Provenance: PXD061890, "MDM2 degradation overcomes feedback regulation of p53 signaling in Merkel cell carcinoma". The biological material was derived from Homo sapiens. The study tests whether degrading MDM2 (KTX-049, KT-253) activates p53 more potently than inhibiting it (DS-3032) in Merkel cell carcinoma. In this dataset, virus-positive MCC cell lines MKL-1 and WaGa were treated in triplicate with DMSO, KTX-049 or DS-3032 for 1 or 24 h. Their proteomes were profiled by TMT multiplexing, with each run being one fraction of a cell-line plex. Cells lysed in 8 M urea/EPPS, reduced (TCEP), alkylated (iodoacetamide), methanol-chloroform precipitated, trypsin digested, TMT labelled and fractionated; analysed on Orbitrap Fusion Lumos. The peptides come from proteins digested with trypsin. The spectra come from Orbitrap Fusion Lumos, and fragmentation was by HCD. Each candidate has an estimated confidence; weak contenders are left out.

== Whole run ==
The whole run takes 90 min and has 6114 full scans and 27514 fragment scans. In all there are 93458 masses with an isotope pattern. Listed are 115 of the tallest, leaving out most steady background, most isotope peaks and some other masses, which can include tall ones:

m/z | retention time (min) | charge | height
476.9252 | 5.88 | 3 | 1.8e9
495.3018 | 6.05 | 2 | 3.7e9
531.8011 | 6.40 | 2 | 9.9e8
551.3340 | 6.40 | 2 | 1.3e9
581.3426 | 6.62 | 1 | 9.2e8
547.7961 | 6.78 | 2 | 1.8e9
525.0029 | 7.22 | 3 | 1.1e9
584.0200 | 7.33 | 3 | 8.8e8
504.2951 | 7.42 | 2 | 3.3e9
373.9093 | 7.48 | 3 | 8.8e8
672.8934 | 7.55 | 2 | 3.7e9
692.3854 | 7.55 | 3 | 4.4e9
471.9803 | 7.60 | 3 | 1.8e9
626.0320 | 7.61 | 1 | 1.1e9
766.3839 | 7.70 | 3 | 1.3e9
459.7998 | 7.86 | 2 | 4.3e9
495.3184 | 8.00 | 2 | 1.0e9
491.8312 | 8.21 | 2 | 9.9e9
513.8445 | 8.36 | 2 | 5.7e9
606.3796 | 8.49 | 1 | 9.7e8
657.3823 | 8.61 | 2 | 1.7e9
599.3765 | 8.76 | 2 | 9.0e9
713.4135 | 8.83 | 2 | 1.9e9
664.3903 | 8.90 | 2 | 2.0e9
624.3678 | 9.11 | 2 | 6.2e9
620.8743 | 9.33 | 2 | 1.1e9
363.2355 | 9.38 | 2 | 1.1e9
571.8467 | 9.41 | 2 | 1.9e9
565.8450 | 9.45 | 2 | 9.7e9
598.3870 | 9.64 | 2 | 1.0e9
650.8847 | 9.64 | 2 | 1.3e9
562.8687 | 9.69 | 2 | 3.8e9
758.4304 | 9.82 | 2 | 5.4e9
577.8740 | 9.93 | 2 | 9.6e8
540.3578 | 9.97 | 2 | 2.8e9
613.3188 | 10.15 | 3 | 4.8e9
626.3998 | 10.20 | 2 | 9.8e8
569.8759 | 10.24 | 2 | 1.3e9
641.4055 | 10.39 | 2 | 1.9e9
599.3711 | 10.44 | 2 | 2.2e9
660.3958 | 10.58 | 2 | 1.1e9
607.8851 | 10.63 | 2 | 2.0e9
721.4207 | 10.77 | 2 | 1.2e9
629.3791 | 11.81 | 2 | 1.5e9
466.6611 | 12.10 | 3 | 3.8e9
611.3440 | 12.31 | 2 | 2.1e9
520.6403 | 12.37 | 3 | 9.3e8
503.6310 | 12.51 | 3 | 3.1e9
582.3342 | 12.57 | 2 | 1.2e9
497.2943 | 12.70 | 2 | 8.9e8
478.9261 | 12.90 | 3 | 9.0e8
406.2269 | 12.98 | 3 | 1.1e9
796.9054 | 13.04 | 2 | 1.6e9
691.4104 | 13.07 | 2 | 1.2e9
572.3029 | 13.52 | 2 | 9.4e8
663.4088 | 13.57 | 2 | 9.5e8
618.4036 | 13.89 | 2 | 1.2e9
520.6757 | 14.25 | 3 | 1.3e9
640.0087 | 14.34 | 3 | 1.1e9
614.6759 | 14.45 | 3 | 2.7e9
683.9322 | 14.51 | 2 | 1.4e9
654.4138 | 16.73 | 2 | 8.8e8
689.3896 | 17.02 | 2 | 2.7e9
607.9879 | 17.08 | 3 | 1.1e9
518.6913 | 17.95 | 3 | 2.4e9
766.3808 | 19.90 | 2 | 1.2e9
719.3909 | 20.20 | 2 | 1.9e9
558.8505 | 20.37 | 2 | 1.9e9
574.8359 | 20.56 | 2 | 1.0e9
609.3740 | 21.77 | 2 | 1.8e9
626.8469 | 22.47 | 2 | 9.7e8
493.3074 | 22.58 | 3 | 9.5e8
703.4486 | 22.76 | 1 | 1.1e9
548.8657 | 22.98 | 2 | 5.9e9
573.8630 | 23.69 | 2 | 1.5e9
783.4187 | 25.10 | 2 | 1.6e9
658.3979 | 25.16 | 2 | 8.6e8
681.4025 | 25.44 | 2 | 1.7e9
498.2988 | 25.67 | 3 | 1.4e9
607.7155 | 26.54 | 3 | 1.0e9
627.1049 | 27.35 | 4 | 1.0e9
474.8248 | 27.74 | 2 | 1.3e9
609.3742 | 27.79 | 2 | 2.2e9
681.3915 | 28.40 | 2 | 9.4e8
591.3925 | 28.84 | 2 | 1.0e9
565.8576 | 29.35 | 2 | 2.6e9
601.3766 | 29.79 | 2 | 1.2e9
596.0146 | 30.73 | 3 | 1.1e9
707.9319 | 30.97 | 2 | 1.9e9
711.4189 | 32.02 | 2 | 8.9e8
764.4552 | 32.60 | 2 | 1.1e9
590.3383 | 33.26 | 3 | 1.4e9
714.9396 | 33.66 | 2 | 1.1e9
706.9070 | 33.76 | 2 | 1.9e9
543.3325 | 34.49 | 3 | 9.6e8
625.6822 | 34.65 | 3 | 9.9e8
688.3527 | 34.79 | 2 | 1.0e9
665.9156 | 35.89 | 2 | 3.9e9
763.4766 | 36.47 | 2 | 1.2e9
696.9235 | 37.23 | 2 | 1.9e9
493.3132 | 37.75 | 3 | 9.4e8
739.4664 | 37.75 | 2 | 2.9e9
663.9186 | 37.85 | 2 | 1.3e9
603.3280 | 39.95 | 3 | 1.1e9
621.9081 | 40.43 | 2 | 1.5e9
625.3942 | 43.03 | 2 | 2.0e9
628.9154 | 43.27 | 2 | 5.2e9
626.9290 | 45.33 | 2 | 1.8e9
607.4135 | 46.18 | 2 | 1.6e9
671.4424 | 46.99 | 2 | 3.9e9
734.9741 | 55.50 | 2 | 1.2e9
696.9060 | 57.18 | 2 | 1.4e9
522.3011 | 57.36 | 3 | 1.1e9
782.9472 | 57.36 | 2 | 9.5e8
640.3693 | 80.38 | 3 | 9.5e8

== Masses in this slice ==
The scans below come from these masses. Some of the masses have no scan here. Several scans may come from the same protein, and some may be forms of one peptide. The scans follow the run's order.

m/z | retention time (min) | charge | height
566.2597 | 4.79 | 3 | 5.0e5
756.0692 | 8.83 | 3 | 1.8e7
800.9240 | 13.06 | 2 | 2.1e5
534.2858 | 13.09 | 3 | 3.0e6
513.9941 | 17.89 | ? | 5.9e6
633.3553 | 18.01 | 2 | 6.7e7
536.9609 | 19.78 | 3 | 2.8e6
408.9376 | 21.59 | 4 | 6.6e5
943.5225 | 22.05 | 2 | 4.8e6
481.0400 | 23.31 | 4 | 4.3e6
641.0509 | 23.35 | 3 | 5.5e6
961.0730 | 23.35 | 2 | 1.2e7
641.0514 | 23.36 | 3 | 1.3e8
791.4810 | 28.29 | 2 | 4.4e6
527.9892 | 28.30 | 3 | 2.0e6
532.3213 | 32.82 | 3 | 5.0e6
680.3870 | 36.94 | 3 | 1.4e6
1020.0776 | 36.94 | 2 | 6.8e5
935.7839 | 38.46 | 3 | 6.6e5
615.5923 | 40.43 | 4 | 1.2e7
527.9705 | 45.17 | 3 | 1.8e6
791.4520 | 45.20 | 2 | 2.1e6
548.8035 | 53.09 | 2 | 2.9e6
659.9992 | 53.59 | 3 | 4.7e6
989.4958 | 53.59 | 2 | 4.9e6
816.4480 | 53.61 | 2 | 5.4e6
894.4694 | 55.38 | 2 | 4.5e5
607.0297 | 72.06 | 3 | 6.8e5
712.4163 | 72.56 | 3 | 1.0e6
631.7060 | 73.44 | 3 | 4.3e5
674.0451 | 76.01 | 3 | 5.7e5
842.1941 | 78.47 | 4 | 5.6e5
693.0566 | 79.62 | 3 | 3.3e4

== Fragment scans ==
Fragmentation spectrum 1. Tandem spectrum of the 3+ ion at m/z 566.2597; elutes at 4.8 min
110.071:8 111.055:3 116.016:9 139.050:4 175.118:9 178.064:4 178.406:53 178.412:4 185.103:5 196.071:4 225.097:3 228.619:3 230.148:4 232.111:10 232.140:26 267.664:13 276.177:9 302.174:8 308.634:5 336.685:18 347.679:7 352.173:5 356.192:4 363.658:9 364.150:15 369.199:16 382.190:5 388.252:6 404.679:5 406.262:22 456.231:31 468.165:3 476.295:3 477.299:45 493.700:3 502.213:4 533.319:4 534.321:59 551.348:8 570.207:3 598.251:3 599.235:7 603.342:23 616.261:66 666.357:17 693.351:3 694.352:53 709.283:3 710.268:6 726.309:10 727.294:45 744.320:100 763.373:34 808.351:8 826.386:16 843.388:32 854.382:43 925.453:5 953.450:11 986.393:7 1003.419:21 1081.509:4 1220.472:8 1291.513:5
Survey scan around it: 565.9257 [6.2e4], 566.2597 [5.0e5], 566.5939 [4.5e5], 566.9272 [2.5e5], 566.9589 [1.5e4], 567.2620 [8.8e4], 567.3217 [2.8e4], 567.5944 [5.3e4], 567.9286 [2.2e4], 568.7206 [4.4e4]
ID: [+304.2071]-TAGC[+57.0215]C[+57.0215]VQC[+57.0215]SHGR
ID confidence: confident
From: Lysine-specific demethylase 4A (KDM4A, O75164)
Peaks accounted for: 744.320: y6; 616.261: y5; 534.321: b3; 694.352: b4; 727.294: y6-NH3; 477.299: b2; 854.382: b5; 843.388: y7; 456.231: y4; 232.140: y2; 406.262: b1; 1003.419: y8; 666.357: a4; 826.386: a5; 369.199: y3; 364.150: y6-NH3++; 953.450: b6; 726.309: y6-H2O; 363.658: y6-H2O++; 175.118: y1; 1220.472: y10; 110.071: Imm-H; 599.235: y5-NH3; 986.393: y8-NH3; 308.634: y5++; 925.453: a6; 352.173: y3-NH3; 185.103: y3++; 1291.513: y11; 502.213: y8++; 1081.509: b7; 225.097: internal-SH; 598.251: y5-H2O; 493.700: y8-NH3++; 228.619: y4++

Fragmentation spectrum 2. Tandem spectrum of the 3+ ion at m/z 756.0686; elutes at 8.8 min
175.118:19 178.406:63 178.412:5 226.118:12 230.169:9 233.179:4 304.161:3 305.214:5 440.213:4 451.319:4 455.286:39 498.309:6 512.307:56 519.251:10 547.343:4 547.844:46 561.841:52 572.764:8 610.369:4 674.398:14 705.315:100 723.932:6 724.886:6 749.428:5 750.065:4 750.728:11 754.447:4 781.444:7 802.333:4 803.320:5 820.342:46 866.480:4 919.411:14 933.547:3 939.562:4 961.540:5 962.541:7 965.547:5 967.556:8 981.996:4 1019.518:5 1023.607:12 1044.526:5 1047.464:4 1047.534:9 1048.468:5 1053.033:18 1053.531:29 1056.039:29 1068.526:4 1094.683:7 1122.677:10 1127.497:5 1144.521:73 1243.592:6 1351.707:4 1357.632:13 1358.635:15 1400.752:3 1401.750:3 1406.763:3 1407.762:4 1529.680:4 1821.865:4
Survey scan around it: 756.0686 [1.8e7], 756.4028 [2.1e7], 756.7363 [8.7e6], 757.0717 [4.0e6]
ID: [+304.2071]-K[+304.2071]GDNVPQVN[+0.9840]GENTER
ID confidence: confident
From: SR-related and CTD-associated factor 8 (SCAF8, Q9UPN6)
Peaks accounted for: 705.315: y6; 1144.521: y10; 512.307: b4++; 561.841: b5++; 820.342: y7; 455.286: b3++; 175.118: y1; 1358.635: y12 iso1; 674.398: b7++; 919.411: y8; 1357.632: y12; 226.118: internal-PQ; 1023.607: b4; 1122.677: b5; 519.251: y4; 572.764: y10++; 781.444: b9++; 1094.683: a5; 723.932: b8++; 1243.592: y11; 305.214: whole tag; 1127.497: y10-NH3; 803.320: y7-NH3; 1048.468: y9 iso1; 610.369: b6++; 1047.464: y9; 440.213: internal-PQVN[+0.9840]; 802.333: y7-H2O; 750.065: precursor-H2O+++; 1529.680: y14; 304.161: y2

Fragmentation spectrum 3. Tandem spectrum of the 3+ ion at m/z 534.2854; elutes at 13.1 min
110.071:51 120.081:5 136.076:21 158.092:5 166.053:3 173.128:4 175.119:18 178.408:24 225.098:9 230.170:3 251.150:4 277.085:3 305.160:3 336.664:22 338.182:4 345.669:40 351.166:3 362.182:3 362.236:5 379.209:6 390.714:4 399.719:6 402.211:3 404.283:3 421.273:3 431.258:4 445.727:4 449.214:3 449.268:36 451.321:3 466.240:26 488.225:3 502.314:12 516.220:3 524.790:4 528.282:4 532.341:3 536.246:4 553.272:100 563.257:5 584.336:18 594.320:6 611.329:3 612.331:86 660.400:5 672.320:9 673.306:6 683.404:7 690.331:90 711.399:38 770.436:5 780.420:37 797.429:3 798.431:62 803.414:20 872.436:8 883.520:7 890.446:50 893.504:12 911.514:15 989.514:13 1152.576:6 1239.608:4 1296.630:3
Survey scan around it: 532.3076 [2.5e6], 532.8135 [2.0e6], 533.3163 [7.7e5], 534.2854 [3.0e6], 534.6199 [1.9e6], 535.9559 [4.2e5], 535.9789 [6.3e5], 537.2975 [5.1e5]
ID: [+304.2071]-GSYVSIHSSGFR
ID confidence: confident
From: ATP-dependent RNA helicase DDX39A (DDX39A, O00148) (or a close relative)
Peaks accounted for: 553.272: y5; 690.331: y6; 612.331: b3; 798.431: b5; 110.071: Imm-H; 890.446: y8; 345.669: y6++; 711.399: b4; 780.420: b5-H2O; 449.268: b2; 466.240: y4; 336.664: y6-H2O++; 136.076: Imm-Y; 803.414: y7; 584.336: a3; 175.119: y1; 911.514: b6; 989.514: y9; 893.504: b6-H2O; 225.098: internal-HS; 672.320: y6-H2O; 872.436: y8-H2O; 883.520: a6; 683.404: a4; 379.209: y3; 673.306: y6-NH3; 594.320: b3-H2O; 1152.576: y10; 120.081: Imm-F; 362.236: b1; 770.436: a5; 158.092: y1-NH3; 445.727: y8++; 528.282: precursor-H2O+++; 338.182: internal-SIH; 524.790: b7++; 431.258: b2-H2O; 536.246: y5-NH3; 1239.608: y11; 251.150: internal-IH; 305.160: y2-NH3; 362.182: y3-NH3; 421.273: a2; 402.211: y7++; 449.214: y4-NH3

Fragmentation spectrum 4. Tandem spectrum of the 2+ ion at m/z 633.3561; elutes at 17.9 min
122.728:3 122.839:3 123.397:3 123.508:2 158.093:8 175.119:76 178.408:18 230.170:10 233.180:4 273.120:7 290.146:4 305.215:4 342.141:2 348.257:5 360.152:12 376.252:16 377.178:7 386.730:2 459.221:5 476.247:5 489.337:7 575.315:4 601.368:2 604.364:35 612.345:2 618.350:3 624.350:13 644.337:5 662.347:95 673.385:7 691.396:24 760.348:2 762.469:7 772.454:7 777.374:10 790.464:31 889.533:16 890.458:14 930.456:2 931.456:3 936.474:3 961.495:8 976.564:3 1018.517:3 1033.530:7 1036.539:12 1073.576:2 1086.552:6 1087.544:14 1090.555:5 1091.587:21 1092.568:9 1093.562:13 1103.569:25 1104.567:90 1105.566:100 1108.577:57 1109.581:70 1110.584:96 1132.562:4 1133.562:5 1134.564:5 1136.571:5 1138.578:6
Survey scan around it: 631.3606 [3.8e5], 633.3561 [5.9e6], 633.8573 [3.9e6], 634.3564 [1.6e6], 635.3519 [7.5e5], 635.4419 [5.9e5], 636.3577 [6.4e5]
ID: [+304.2071]-ALDSVVSDR
ID confidence: confident
From: Diacylglycerol lipase-beta (DAGLB, Q8NCG7)
Peaks accounted for: 662.347: y6; 175.119: y1; 604.364: b3; 790.464: b5; 691.396: b4; 1091.587: b8; 376.252: b1; 889.533: b6; 890.458: y8; 624.350: precursor-H2O++; 360.152: y3-NH3; 777.374: y7; 158.093: y1-NH3; 762.469: a5; 377.178: y3; 772.454: b5-H2O; 489.337: b2; 673.385: b4-H2O; 273.120: y2-NH3; 476.247: y4; 459.221: y4-NH3; 644.337: y6-H2O; 348.257: a1; 305.215: whole tag; 290.146: y2; 575.315: y5; 976.564: b7; 760.348: y7-NH3; 1073.576: b8-H2O

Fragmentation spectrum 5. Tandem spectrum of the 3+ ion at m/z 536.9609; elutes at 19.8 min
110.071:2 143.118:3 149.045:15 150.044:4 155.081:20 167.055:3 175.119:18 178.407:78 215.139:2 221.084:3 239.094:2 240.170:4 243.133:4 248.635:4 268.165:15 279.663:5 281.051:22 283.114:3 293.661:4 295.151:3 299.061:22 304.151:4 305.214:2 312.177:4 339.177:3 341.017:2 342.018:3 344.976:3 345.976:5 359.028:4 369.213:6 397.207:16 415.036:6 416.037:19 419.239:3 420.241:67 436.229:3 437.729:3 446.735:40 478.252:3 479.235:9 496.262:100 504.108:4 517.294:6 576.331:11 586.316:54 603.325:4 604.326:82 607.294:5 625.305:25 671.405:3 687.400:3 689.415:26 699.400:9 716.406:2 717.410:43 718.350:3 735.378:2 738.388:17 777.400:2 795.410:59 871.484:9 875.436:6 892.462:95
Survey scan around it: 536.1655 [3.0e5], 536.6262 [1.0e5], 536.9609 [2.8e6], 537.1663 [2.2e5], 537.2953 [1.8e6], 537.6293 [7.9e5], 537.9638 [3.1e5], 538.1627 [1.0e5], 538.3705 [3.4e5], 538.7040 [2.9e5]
ID: [+304.2071]-DPSLPGLEPSHR
ID confidence: confident
From: Acyl-CoA dehydrogenase family member 10 (ACAD10, Q6JQN1)
Peaks accounted for: 496.262: y4; 892.462: y8; 604.326: b3; 420.241: b1; 795.410: y7; 586.316: b3-H2O; 717.410: b4; 446.735: y8++; 689.415: a4; 625.305: y5; 155.081: internal-PG; 175.119: y1; 738.388: y6; 397.207: internal-PGLE; 268.165: internal-LPG; 576.331: a3; 699.400: b4-H2O; 479.235: y4-NH3; 871.484: b6; 875.436: y8-NH3; 517.294: b2; 607.294: y5-H2O; 304.151: y5-H2O++; 248.635: y4++; 243.133: internal-LE; 312.177: y2; 295.151: y2-NH3; 478.252: y4-H2O; 437.729: y8-H2O++; 110.071: Imm-H; 305.214: whole tag; 215.139: internal-LE-CO; 777.400: y7-H2O

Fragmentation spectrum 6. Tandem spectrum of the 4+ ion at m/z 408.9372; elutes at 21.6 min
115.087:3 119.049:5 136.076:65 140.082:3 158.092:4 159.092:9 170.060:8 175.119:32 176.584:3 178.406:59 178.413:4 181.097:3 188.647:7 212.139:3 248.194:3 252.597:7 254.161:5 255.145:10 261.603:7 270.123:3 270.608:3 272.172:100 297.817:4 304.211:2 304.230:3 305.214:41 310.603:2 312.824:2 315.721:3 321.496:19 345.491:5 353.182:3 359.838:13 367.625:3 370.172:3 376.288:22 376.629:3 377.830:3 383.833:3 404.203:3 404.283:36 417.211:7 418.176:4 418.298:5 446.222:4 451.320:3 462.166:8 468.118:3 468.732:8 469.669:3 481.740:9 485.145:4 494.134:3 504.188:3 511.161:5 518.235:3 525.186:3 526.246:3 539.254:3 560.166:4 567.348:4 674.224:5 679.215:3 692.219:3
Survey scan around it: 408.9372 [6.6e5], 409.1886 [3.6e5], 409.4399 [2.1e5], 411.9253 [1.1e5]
ID: no reliable match

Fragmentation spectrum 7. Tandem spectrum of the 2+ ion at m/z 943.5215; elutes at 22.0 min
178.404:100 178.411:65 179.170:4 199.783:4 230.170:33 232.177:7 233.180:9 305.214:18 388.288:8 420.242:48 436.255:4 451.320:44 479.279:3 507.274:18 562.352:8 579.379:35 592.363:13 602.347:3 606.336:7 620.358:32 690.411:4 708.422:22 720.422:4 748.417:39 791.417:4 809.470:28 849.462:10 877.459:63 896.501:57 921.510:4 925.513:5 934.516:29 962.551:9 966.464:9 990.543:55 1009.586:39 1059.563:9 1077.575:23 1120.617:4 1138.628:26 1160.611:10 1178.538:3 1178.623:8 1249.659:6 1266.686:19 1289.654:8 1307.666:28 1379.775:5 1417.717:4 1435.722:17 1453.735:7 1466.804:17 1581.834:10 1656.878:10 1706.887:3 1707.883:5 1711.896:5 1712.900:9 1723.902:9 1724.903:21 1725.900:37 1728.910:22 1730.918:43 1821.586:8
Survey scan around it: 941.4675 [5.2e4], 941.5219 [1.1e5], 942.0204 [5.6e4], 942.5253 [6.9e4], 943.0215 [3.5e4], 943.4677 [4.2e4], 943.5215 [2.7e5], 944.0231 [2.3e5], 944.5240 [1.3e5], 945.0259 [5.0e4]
ID: [+304.2071]-DSLQELSTEQK[+304.2071]
ID confidence: confident
From: Nuclear pore complex protein Nup88 (NUP88, Q99567)
Peaks accounted for: 877.459: b5; 896.501: y5; 990.543: b6; 420.242: b1; 451.320: y1; 748.417: b4; 1009.586: y6; 579.379: y2; 620.358: b3; 934.516: precursor-H2O++; 809.470: y4; 1307.666: b9; 1138.628: y7; 1077.575: b7; 708.422: y3; 1266.686: y8; 507.274: b2; 305.214: whole tag; 1435.722: b10; 1466.804: y10; 592.363: a3; 849.462: a5; 1160.611: b8-H2O; 1059.563: b7-H2O; 962.551: a6; 1178.623: b8; 1289.654: b9-H2O; 562.352: y2-NH3; 1249.659: y8-NH3; 1379.775: y9; 1417.717: b10-H2O; 1120.617: y7-H2O; 690.411: y3-H2O; 720.422: a4; 602.347: b3-H2O; 479.279: a2

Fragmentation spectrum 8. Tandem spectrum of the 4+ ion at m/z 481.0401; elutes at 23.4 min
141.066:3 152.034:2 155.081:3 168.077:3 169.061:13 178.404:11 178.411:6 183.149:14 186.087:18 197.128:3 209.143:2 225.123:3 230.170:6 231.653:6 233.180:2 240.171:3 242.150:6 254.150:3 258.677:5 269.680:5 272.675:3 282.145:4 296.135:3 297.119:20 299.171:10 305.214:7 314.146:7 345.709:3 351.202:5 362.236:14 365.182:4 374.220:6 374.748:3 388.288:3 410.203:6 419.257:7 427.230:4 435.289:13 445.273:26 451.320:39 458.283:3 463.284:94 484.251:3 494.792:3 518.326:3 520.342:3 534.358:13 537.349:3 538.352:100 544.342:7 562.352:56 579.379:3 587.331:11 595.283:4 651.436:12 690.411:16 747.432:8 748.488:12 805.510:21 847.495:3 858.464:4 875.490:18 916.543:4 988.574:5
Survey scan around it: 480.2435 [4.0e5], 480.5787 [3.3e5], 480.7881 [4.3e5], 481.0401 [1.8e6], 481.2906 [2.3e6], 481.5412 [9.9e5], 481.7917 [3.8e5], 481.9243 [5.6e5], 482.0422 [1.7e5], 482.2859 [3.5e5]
ID: [+304.2071]-GTVQGQLQGPISK[+304.2071]
ID confidence: confident
From: Acylphosphatase-1 (ACYP1, P07311)
Peaks accounted for: 538.352: y2; 463.284: b2; 562.352: b3; 451.320: y1; 445.273: b2-H2O; 805.510: y5; 875.490: b6; 186.087: internal-QG; 690.411: b4; 362.236: b1; 534.358: a3; 435.289: a2; 748.488: y4; 651.436: y3; 299.171: internal-GQL; 747.432: b5; 544.342: b3-H2O; 305.214: whole tag; 314.146: internal-QGQ; 242.150: internal-QL; 269.680: y2++; 988.574: b7; 858.464: b6-NH3; 427.230: internal-QGQL; 916.543: y6-NH3; 155.081: internal-GP; 458.283: y6-H2O++; 374.748: y4++; 520.342: y2-H2O; 847.495: a6

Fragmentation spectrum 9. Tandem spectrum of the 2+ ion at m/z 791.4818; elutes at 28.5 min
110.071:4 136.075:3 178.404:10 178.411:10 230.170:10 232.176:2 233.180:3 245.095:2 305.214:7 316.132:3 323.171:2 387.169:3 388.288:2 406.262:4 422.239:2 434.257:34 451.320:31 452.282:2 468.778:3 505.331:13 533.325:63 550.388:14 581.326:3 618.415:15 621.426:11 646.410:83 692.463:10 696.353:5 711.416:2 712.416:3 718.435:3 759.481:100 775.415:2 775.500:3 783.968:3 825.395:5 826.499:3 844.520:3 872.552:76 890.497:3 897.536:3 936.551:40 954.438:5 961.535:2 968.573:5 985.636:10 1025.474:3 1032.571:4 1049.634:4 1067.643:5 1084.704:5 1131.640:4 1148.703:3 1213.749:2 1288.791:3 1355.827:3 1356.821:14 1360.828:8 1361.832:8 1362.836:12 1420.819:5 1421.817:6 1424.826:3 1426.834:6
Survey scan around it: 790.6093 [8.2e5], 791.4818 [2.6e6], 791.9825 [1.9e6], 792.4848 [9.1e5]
ID: [+304.2071]-EVIPM[+15.9949]AAVK[+304.2071]
ID confidence: confident
From: Bcl-2-like protein 1 (BCL2L1, Q07817)
Peaks accounted for: 759.481: precursor-CH4SO++; 646.410: b3; 872.552: y6-CH4SO; 533.325: b2; 936.551: y6; 434.257: b1; 451.320: y1; 618.415: a3; 550.388: y2; 505.331: a2; 621.426: y3; 692.463: y4; 985.636: y7-CH4SO; 305.214: whole tag; 1067.643: b8-CH4SO; 1084.704: y8-CH4SO; 968.573: b7-CH4SO; 1032.571: b7; 1131.640: b8; 1049.634: y7; 406.262: a1; 387.169: internal-PM[+15.9949]AA; 897.536: b6-CH4SO; 1148.703: y8; 775.500: y5-CH4SO; 890.497: b5; 468.778: y6++; 826.499: b5-CH4SO; 316.132: internal-PM[+15.9949]A; 961.535: b6; 245.095: internal-PM[+15.9949]

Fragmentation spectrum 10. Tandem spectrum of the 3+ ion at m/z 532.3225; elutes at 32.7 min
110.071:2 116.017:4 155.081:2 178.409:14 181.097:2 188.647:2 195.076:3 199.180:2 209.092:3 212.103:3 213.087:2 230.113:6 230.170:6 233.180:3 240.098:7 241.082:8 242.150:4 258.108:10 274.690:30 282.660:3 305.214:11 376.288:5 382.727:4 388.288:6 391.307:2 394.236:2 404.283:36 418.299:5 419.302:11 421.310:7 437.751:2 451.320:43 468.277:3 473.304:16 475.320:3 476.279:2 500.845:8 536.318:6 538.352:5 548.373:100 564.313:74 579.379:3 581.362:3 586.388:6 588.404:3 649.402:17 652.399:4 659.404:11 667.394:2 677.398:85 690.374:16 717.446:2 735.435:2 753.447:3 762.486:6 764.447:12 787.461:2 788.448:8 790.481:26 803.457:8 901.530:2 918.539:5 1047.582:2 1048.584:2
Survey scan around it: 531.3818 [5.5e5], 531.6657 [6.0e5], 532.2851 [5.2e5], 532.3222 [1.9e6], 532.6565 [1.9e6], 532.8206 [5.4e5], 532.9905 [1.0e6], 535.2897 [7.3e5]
ID: [+304.2071]-VC[+57.0215]LIQEPK[+304.2071]
ID confidence: confident
From: SURP and G-patch domain-containing protein 2 (SUGP2, Q8IX01)
Peaks accounted for: 548.373: y2; 677.398: b3; 564.313: b2; 451.320: y1; 404.283: b1; 274.690: y2++; 790.481: b4; 649.402: a3; 659.404: y3-H2O; 305.214: whole tag; 258.108: internal-QE; 788.448: y4-NH3; 240.098: internal-QE-H2O; 230.113: internal-QE-CO; 536.318: a2; 762.486: a4; 918.539: b5; 376.288: a1; 242.150: internal-IQ; 1048.584: b6 iso1; 787.461: y4-H2O; 394.236: y4-H2O++; 1047.582: b6

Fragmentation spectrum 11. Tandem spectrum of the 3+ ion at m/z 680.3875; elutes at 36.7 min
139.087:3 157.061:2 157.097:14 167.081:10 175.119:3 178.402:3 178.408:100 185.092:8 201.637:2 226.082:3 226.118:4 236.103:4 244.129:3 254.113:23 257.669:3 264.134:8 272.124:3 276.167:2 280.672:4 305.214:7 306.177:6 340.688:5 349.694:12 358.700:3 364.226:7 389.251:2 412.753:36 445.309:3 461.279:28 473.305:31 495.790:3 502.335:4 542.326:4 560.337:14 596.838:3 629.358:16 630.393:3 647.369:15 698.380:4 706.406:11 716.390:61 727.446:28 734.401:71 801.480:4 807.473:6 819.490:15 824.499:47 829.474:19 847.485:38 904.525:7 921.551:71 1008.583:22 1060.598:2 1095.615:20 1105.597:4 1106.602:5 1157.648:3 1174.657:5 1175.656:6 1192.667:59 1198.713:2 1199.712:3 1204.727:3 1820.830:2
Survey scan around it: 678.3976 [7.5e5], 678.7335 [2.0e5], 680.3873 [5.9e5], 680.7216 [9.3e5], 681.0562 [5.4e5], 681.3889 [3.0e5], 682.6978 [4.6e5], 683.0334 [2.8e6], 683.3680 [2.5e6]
ID: [+304.2071]-PASSSLPSSPPPQLLTR
ID confidence: confident
From: Nuclear pore complex protein Nup88 (NUP88, Q99567)
Peaks accounted for: 734.401: b5; 921.551: y8; 716.390: b5-H2O; 1192.667: y11; 824.499: y7; 847.485: b6; 412.753: y7++; 473.305: b2; 727.446: y6; 461.279: y8++; 254.113: internal-PSS-H2O; 1008.583: y9; 1095.615: y10; 829.474: b6-H2O; 629.358: b4-H2O; 647.369: b4; 819.490: a6; 560.337: b3; 157.097: internal-PS-CO; 706.406: a5; 167.081: internal-PS-H2O; 185.092: internal-PS; 364.226: y6++; 305.214: whole tag; 904.525: y8-NH3; 807.473: y7-NH3; 1175.656: y11-H2O iso1; 1174.657: y11-H2O; 542.326: b3-H2O; 226.118: internal-PQ; 502.335: y4; 272.124: internal-PSS; 495.790: y9-H2O++; 175.119: y1; 630.393: y5; 596.838: y11++; 445.309: a2; 276.167: y2; 389.251: y3

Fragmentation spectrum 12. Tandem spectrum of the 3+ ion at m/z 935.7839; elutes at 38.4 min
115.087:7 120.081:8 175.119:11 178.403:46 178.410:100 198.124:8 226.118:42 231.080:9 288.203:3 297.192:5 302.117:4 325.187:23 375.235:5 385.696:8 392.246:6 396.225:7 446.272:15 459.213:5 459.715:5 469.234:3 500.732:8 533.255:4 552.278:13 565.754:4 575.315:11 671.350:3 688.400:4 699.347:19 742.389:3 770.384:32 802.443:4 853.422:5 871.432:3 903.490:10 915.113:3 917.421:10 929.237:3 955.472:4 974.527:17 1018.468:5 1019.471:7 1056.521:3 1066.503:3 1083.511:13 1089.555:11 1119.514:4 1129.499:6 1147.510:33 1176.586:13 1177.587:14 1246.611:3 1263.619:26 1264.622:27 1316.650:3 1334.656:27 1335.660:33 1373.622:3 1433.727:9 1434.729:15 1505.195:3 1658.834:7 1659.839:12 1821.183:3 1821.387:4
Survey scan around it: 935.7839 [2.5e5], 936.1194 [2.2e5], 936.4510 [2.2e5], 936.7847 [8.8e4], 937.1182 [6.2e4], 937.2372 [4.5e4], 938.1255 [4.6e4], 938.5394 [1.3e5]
ID: [+304.2071]-SC[+57.0215]FAM[+15.9949]TEPQVASSDATNIEASIR
ID confidence: confident
From: Acyl-CoA dehydrogenase family member 10 (ACAD10, Q6JQN1)
Peaks accounted for: 226.118: internal-PQ; 1335.660: y13 iso1; 1147.510: b7; 770.384: b4; 1264.622: y12 iso1; 1334.656: y13; 1263.619: y12; 325.187: internal-PQV; 699.347: b3; 974.527: y9; 446.272: y4; 1177.587: y11 iso1; 552.278: b2; 1083.511: b7-CH4SO; 1176.586: y11; 1659.839: y16 iso1; 1089.555: y10; 175.119: y1; 575.315: y5; 903.490: y8; 917.421: b5; 1433.727: y14; 198.124: internal-PQ-CO; 120.081: Imm-F; 1658.834: y16; 396.225: internal-PQVA; 392.246: b1; 1129.499: b7-H2O; 375.235: y3; 853.422: b5-CH4SO; 1018.468: b6; 802.443: y7; 1119.514: a7; 688.400: y6; 742.389: a4; 1316.650: y13-H2O; 671.350: a3; 288.203: y2

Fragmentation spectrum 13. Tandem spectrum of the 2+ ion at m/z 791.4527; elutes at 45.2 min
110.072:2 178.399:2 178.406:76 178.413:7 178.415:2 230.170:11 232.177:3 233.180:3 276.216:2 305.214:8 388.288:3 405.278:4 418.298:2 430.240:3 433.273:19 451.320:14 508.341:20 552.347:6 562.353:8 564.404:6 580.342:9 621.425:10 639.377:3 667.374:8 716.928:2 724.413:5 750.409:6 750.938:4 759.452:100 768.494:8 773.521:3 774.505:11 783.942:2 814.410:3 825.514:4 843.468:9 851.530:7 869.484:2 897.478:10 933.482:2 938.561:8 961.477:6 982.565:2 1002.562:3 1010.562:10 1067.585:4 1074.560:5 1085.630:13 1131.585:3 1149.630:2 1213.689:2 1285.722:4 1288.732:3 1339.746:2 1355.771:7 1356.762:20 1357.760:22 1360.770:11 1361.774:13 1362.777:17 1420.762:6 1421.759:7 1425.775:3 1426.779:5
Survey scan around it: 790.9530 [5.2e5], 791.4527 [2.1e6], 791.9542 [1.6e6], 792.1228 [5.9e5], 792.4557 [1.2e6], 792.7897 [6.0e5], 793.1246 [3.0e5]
ID: [+304.2071]-QFSM[+15.9949]FLGK[+304.2071]
ID confidence: confident
From: Glutathione S-transferase Mu 3 (GSTM3, P21266)
Peaks accounted for: 759.452: precursor-CH4SO++; 508.341: y2; 433.273: b1; 451.320: y1; 1085.630: y7-CH4SO; 1010.562: b6-CH4SO; 621.425: y3; 897.478: b5-CH4SO; 580.342: b2; 305.214: whole tag; 768.494: y4; 938.561: y6-CH4SO; 667.374: b3; 851.530: y5-CH4SO; 750.409: b4-CH4SO; 961.477: b5; 552.347: a2; 1074.560: b6; 1067.585: b7-CH4SO; 405.278: a1; 1131.585: b7; 639.377: a3; 814.410: b4; 1002.562: y6; 1149.630: y7; 933.482: a5

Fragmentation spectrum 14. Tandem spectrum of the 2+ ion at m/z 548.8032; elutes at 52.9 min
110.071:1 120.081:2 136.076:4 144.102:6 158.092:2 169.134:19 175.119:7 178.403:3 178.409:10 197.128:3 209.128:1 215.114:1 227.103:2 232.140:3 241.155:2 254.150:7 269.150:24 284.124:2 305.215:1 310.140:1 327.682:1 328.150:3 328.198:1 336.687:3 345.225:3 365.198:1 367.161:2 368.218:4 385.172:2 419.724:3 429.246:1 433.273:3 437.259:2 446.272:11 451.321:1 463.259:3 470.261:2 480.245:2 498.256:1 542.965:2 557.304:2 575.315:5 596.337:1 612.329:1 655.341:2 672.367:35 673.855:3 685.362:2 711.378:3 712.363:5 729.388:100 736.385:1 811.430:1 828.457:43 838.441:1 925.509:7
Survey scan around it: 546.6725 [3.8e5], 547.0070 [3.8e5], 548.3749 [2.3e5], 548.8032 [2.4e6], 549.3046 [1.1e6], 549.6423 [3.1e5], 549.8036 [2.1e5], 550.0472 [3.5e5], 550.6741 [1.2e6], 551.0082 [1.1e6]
ID: none found

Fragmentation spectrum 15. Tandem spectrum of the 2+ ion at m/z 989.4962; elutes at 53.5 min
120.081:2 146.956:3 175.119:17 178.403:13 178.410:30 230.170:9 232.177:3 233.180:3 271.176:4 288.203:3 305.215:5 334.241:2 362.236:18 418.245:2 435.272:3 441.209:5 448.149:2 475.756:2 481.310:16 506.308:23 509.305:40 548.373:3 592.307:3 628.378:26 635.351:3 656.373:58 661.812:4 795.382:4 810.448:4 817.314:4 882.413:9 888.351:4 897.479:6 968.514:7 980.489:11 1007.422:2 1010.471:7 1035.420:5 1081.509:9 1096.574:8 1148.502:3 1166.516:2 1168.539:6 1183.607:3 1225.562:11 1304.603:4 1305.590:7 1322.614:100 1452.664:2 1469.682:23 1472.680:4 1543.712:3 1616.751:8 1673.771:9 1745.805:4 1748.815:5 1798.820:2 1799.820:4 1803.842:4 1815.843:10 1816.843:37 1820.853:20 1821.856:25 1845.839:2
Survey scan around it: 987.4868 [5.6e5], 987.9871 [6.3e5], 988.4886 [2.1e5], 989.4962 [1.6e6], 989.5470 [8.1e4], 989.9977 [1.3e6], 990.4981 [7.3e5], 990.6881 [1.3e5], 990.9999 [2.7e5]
ID: [+304.2071]-GFFPGSAQSC[+57.0215]EAFLR
ID confidence: confident
From: Lysine-specific demethylase 4A (KDM4A, O75164)
Peaks accounted for: 1322.614: y12; 656.373: b3; 509.305: b2; 628.378: a3; 506.308: y4; 1469.682: y13; 362.236: b1; 175.119: y1; 481.310: a2; 1225.562: y11; 980.489: precursor-H2O++; 1673.771: b13-NH3; 882.413: y7; 1081.509: y9; 1616.751: y14; 1096.574: b8; 1305.590: y12-NH3; 968.514: b7; 1010.471: y8; 897.479: b6; 1168.539: y10; 441.209: internal-PGSAQ; 305.215: whole tag; 795.382: y6; 1472.680: b11; 661.812: y12++; 1304.603: y12-H2O; 810.448: b5; 271.176: y2-NH3; 1543.712: b12; 435.272: y3; 635.351: y5; 1183.607: b9; 288.203: y2; 334.241: a1; 120.081: Imm-F; 418.245: y3-NH3; 1452.664: y13-NH3; 448.149: internal-SC[+57.0215]EA

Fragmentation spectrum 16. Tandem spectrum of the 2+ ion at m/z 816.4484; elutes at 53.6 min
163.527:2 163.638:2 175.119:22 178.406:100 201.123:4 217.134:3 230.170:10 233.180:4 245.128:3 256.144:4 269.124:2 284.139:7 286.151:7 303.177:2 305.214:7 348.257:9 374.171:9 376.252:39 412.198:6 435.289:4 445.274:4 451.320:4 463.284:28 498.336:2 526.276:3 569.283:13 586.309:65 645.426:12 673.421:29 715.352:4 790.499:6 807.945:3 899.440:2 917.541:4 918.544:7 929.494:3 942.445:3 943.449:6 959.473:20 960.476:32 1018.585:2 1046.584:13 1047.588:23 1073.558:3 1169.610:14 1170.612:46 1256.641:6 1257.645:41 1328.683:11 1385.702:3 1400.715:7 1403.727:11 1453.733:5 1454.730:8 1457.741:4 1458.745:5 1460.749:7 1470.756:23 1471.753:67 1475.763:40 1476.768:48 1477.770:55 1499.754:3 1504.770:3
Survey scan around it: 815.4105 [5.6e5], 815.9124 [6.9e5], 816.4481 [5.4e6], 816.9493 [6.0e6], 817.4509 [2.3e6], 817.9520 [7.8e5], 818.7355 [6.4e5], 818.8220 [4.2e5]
ID: [+304.2071]-ASPLPFEPWQR
ID confidence: confident
From: Protein FAM117A (FAM117A, Q9C073)
Peaks accounted for: 586.309: y4; 376.252: b1; 673.421: b4; 463.284: b2; 175.119: y1; 959.473: y7; 1169.610: y9; 1046.584: b7; 569.283: y4-NH3; 645.426: a4; 374.171: internal-PFE; 348.257: a1; 305.214: whole tag; 286.151: y2-NH3; 1256.641: y10; 412.198: internal-PWQ; 435.289: a2; 917.541: b6; 445.274: b2-H2O; 715.352: y5; 942.445: y7-NH3; 303.177: y2; 1018.585: a7

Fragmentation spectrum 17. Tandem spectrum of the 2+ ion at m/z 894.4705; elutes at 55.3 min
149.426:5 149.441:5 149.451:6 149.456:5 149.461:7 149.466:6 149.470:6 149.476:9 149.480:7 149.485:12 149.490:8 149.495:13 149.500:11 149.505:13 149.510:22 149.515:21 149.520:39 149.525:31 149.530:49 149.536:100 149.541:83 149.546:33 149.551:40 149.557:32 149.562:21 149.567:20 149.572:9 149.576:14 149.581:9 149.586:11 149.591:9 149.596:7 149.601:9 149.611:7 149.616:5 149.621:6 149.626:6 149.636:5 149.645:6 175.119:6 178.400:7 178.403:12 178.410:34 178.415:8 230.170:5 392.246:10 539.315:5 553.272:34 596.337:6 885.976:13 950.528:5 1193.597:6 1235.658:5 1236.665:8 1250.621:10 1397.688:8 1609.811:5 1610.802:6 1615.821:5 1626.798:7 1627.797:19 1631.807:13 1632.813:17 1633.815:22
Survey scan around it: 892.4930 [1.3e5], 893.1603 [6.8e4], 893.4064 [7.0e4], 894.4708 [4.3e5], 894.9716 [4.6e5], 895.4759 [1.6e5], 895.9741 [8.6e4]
ID: [+304.2071]-SFGPSAVLGDFGSSR
ID confidence: tentative
From: SURP and G-patch domain-containing protein 2 (SUGP2, Q8IX01), if the peptide is right
Peaks accounted for: 553.272: y5; 392.246: b1; 596.337: b3; 175.119: y1; 539.315: b2; 950.528: b7; 1235.658: b10

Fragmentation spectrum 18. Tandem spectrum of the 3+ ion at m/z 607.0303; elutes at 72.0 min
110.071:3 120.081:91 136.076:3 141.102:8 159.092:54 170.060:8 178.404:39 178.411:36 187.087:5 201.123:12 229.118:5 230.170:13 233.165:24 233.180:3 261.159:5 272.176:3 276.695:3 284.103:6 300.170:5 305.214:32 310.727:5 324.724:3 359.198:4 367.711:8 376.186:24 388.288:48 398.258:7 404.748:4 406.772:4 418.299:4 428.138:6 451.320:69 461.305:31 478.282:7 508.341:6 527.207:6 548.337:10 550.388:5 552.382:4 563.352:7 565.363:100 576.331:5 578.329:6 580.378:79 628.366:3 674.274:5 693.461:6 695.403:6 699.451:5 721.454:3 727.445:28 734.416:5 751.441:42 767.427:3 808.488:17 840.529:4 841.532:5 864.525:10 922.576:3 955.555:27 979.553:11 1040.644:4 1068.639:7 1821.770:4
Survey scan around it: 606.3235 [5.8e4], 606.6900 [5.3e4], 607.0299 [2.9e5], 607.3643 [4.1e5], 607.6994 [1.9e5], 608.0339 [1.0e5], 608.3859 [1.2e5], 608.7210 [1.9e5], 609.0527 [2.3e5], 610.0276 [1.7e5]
ID: FK[+304.2071]FLDLWNK[+304.2071]
ID confidence: confident
From: DCN1-like protein 1 (DCUN1D1, Q96GG9)
Peaks accounted for: 565.363: y2; 120.081: Imm-F; 580.378: b2; 451.320: y1; 159.092: Imm-W; 751.441: y3; 305.214: whole tag; 727.445: b3; 955.555: b5; 233.165: internal-FL-CO; 376.186: internal-FLD; 808.488: internal-K[+304.2071]FLD; 201.123: internal-LD-CO; 979.553: y5; 864.525: y4; 548.337: y2-NH3; 367.711: y3-NH3++; 563.352: b2-NH3; 1068.639: b6; 478.282: b5++; 693.461: internal-K[+304.2071]FL; 261.159: internal-FL; 699.451: a3; 734.416: y3-NH3; 229.118: internal-LD; 300.170: internal-LW; 552.382: a2; 840.529: b4; 1040.644: a6; 272.176: internal-LW-CO

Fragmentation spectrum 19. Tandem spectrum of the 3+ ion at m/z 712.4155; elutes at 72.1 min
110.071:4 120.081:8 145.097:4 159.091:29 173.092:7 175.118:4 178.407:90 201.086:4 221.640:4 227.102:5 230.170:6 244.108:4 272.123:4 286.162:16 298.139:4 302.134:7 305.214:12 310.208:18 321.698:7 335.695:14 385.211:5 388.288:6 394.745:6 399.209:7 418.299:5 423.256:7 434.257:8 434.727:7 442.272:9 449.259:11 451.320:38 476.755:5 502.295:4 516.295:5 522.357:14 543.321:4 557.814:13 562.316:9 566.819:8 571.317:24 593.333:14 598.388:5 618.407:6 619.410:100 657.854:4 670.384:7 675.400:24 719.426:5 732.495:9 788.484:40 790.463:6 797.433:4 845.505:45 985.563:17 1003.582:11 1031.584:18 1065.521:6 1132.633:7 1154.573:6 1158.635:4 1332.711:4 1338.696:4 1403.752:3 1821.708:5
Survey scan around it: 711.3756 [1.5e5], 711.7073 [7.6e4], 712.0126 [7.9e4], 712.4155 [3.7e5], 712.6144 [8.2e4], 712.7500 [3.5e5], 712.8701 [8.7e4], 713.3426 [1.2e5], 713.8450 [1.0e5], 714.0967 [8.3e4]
ID: [+304.2071]-EQLLGWTAEALPAK[+304.2071]
ID confidence: confident
From: Zinc finger protein 589 (ZNF589, Q86UQ0)
Peaks accounted for: 619.410: y3; 845.505: b5; 788.484: b4; 451.320: y1; 159.091: Imm-W; 675.400: b3; 310.208: y3++; 1031.584: b6; 522.357: y2; 305.214: whole tag; 562.316: b2; 732.495: y4; 434.257: b1; 302.134: internal-TAE; 173.092: internal-TA; 1132.633: b7; 145.097: internal-TA-CO; 201.086: internal-AE; 272.123: internal-AEA; 244.108: internal-GW; 1332.711: b9; 1403.752: b10

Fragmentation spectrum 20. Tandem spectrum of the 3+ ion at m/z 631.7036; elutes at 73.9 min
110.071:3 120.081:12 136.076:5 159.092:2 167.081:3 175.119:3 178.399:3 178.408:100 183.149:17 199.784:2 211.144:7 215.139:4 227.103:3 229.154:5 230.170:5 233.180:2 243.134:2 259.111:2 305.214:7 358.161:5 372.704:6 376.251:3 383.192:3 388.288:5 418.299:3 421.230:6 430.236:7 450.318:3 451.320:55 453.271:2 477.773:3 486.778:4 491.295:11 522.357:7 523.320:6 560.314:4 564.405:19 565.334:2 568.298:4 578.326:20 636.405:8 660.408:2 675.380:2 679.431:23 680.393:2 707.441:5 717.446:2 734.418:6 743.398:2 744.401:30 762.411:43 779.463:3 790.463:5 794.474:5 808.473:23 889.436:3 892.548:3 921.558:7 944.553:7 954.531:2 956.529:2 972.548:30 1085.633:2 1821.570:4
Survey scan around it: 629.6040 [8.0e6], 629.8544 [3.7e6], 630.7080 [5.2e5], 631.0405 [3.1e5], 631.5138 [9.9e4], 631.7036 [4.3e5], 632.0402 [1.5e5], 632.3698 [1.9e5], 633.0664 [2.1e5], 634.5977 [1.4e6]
ID: [+304.2071]-WSPSPLIEDLK[+304.2071]
ID confidence: confident
From: Acyl-CoA dehydrogenase family member 10 (ACAD10, Q6JQN1)
Peaks accounted for: 451.320: y1; 762.411: b4; 972.548: b6; 744.401: b4-H2O; 679.431: y3; 808.473: y4; 578.326: b2; 564.405: y2; 183.149: internal-PL-CO; 491.295: b1; 921.558: y5; 211.144: internal-PL; 305.214: whole tag; 944.553: a6; 734.418: a4; 790.463: y4-H2O; 358.161: internal-IED; 560.314: b2-H2O; 568.298: internal-PLIED; 215.139: internal-IE-CO; 243.134: internal-IE; 453.271: internal-PLIE; 159.092: Imm-W; 675.380: b3; 954.531: b6-H2O; 1085.633: b7

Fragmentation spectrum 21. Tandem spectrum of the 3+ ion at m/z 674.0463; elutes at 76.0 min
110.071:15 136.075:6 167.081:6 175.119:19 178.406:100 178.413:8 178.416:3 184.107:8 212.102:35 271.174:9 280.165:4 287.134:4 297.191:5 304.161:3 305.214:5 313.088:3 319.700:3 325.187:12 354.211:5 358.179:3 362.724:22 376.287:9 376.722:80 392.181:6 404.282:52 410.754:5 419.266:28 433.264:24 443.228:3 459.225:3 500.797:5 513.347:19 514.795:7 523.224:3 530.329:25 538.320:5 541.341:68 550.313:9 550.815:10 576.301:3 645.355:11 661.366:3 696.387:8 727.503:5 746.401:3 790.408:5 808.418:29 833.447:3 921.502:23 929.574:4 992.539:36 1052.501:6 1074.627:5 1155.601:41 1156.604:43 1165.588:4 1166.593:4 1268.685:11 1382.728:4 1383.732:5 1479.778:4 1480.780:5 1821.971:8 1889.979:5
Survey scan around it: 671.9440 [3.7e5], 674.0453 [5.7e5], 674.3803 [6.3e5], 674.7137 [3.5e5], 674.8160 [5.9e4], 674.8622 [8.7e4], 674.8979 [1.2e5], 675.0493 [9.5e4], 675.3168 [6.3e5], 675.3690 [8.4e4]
ID: [+304.2071]-VHPNIYAIYDLIER
ID confidence: confident
From: Arf-GAP with GTPase, ANK repeat and PH domain-containing protein 3 (AGAP3, Q96P47)
Peaks accounted for: 376.722: b4++; 541.341: b2; 404.282: b1; 1156.604: y9 iso1; 1155.601: y9; 992.539: y8; 212.102: internal-PN; 808.418: y6; 530.329: y4; 433.264: b5++; 921.502: y7; 175.119: y1; 513.347: a2; 110.071: Imm-H; 325.187: internal-PNI; 1268.685: y10; 645.355: y5; 550.815: b7++ iso1; 376.287: a1; 271.174: b2++; 550.313: b7++; 184.107: internal-PN-CO; 514.795: b6++; 136.075: Imm-Y; 392.181: internal-IYD; 1480.780: y12 iso1; 1383.732: y11 iso1; 305.214: whole tag; 790.408: y6-H2O; 1382.728: y11; 1479.778: y12; 287.134: y2-NH3; 319.700: b3++; 304.161: y2

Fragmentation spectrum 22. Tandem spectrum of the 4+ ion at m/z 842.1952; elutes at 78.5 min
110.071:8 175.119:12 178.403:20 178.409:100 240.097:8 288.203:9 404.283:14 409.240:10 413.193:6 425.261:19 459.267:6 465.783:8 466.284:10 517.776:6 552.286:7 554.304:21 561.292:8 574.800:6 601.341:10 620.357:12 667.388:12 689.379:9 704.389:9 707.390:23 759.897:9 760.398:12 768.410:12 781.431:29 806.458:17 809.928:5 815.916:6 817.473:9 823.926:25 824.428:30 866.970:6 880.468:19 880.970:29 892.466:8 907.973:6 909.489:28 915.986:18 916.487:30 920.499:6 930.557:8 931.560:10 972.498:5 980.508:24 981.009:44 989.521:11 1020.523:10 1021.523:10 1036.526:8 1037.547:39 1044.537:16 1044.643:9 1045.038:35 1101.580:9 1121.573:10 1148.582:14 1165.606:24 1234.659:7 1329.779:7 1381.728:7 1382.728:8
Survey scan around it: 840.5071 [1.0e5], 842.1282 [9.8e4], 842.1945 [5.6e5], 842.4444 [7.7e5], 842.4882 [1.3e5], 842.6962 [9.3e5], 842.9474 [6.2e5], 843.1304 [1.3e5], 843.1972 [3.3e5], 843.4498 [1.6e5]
ID: [+304.2071]-VSESVNNSIFHQIAEQLQQQNLEHLR
ID confidence: confident
From: SR-related and CTD-associated factor 8 (SCAF8, Q9UPN6)
Peaks accounted for: 981.009: b15++ iso1; 1037.547: y8; 1045.038: b16++ iso1; 824.428: b12++ iso1; 916.487: b14++ iso1; 880.970: b13++ iso1; 781.431: y6; 909.489: y7; 823.926: b12++; 980.508: b15++; 1165.606: y9; 707.390: b4; 554.304: y4; 880.468: b13++; 425.261: y3; 915.986: b14++; 806.458: b5; 1044.537: b16++; 1148.582: y9-NH3; 404.283: b1; 175.119: y1; 620.357: b3; 760.398: b11++ iso1; 667.388: y5; 1021.523: y8-NH3 iso1; 1020.523: y8-NH3; 1121.573: b8; 689.379: b4-H2O; 288.203: y2; 759.897: b11++; 110.071: Imm-H; 892.466: y7-NH3; 1382.728: b10 iso1; 1234.659: b9; 1381.728: b10; 920.499: b6; 413.193: internal-FHQ

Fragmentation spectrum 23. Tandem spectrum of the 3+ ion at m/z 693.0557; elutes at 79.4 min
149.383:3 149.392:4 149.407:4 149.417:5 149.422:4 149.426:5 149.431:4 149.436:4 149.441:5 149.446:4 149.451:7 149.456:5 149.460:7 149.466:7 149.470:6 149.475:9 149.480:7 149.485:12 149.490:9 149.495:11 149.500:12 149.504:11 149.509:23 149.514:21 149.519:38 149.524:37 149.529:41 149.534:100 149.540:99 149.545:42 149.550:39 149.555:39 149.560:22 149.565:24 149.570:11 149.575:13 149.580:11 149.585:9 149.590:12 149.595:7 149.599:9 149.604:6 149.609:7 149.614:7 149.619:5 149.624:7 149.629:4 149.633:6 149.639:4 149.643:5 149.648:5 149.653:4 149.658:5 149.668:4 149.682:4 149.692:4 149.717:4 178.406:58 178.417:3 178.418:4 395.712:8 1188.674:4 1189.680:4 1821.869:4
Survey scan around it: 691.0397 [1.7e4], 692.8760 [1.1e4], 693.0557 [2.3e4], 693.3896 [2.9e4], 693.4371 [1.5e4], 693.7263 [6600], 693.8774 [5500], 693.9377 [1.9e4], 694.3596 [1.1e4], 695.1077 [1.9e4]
ID: no confident match

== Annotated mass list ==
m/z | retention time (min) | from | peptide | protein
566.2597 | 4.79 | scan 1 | [+304.2071]-TAGC[+57.0215]C[+57.0215]VQC[+57.0215]SHGR | KDM4A
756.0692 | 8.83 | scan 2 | [+304.2071]-K[+304.2071]GDNVPQVN[+0.9840]GENTER | SCAF8
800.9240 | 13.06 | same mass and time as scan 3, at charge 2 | [+304.2071]-GSYVSIHSSGFR | DDX39A (or a close relative)
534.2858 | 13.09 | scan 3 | [+304.2071]-GSYVSIHSSGFR | DDX39A (or a close relative)
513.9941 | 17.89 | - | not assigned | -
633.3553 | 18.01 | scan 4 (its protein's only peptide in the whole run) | [+304.2071]-ALDSVVSDR | DAGLB (rests on one peptide)
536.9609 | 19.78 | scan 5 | [+304.2071]-DPSLPGLEPSHR | ACAD10
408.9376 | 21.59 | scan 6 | not assigned | -
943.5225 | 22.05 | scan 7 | [+304.2071]-DSLQELSTEQK[+304.2071] | NUP88
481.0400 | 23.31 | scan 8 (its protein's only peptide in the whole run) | [+304.2071]-GTVQGQLQGPISK[+304.2071] | ACYP1 (rests on one peptide)
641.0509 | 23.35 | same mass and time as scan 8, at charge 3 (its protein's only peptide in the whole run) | [+304.2071]-GTVQGQLQGPISK[+304.2071] | ACYP1 (rests on one peptide)
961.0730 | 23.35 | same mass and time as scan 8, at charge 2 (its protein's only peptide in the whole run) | [+304.2071]-GTVQGQLQGPISK[+304.2071] | ACYP1 (rests on one peptide)
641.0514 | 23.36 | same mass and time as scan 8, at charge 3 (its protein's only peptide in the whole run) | [+304.2071]-GTVQGQLQGPISK[+304.2071] | ACYP1 (rests on one peptide)
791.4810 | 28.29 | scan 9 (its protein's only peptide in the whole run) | [+304.2071]-EVIPM[+15.9949]AAVK[+304.2071] | BCL2L1 (rests on one peptide)
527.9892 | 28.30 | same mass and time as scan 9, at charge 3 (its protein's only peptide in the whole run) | [+304.2071]-EVIPM[+15.9949]AAVK[+304.2071] | BCL2L1 (rests on one peptide)
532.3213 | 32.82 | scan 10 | [+304.2071]-VC[+57.0215]LIQEPK[+304.2071] | SUGP2
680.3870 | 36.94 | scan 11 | [+304.2071]-PASSSLPSSPPPQLLTR | NUP88
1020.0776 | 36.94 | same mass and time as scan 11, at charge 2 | [+304.2071]-PASSSLPSSPPPQLLTR | NUP88
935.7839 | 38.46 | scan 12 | [+304.2071]-SC[+57.0215]FAM[+15.9949]TEPQVASSDATNIEASIR | ACAD10
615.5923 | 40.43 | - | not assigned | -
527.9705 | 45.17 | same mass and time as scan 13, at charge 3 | [+304.2071]-QFSM[+15.9949]FLGK[+304.2071] | GSTM3
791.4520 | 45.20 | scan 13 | [+304.2071]-QFSM[+15.9949]FLGK[+304.2071] | GSTM3
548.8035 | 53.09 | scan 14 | not assigned | -
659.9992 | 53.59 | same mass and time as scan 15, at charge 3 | [+304.2071]-GFFPGSAQSC[+57.0215]EAFLR | KDM4A
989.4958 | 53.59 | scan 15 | [+304.2071]-GFFPGSAQSC[+57.0215]EAFLR | KDM4A
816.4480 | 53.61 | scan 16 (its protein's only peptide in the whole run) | [+304.2071]-ASPLPFEPWQR | FAM117A (rests on one peptide)
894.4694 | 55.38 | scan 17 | [+304.2071]-SFGPSAVLGDFGSSR (uncertain) | SUGP2, if the peptide is right
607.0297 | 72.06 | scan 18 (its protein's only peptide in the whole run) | FK[+304.2071]FLDLWNK[+304.2071] | DCUN1D1 (rests on one peptide)
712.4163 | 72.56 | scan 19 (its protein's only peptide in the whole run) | [+304.2071]-EQLLGWTAEALPAK[+304.2071] | ZNF589 (rests on one peptide)
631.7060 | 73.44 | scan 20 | [+304.2071]-WSPSPLIEDLK[+304.2071] | ACAD10
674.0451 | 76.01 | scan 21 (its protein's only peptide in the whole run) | [+304.2071]-VHPNIYAIYDLIER | AGAP3 (rests on one peptide)
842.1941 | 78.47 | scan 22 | [+304.2071]-VSESVNNSIFHQIAEQLQQQNLEHLR | SCAF8
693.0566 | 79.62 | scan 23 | not assigned | -

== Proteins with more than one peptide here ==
- Scans 1 and 15: 2 peptides of Lysine-specific demethylase 4A (KDM4A, O75164). These scans cover residues 225-239 and 840-851 of its 1064 residues.
- Scans 2 and 22: 2 peptides of SR-related and CTD-associated factor 8 (SCAF8, Q9UPN6). These scans cover residues 291-316 and 1207-1221 of its 1271 residues.
- Scans 5, 12 and 20: 3 peptides of Acyl-CoA dehydrogenase family member 10 (ACAD10, Q6JQN1). These scans cover residues 373-384, 695-705 and 790-812 of its 1059 residues.
- Scans 7 and 11: 2 peptides of Nuclear pore complex protein Nup88 (NUP88, Q99567). These scans cover residues 42-58 and 436-446 of its 741 residues.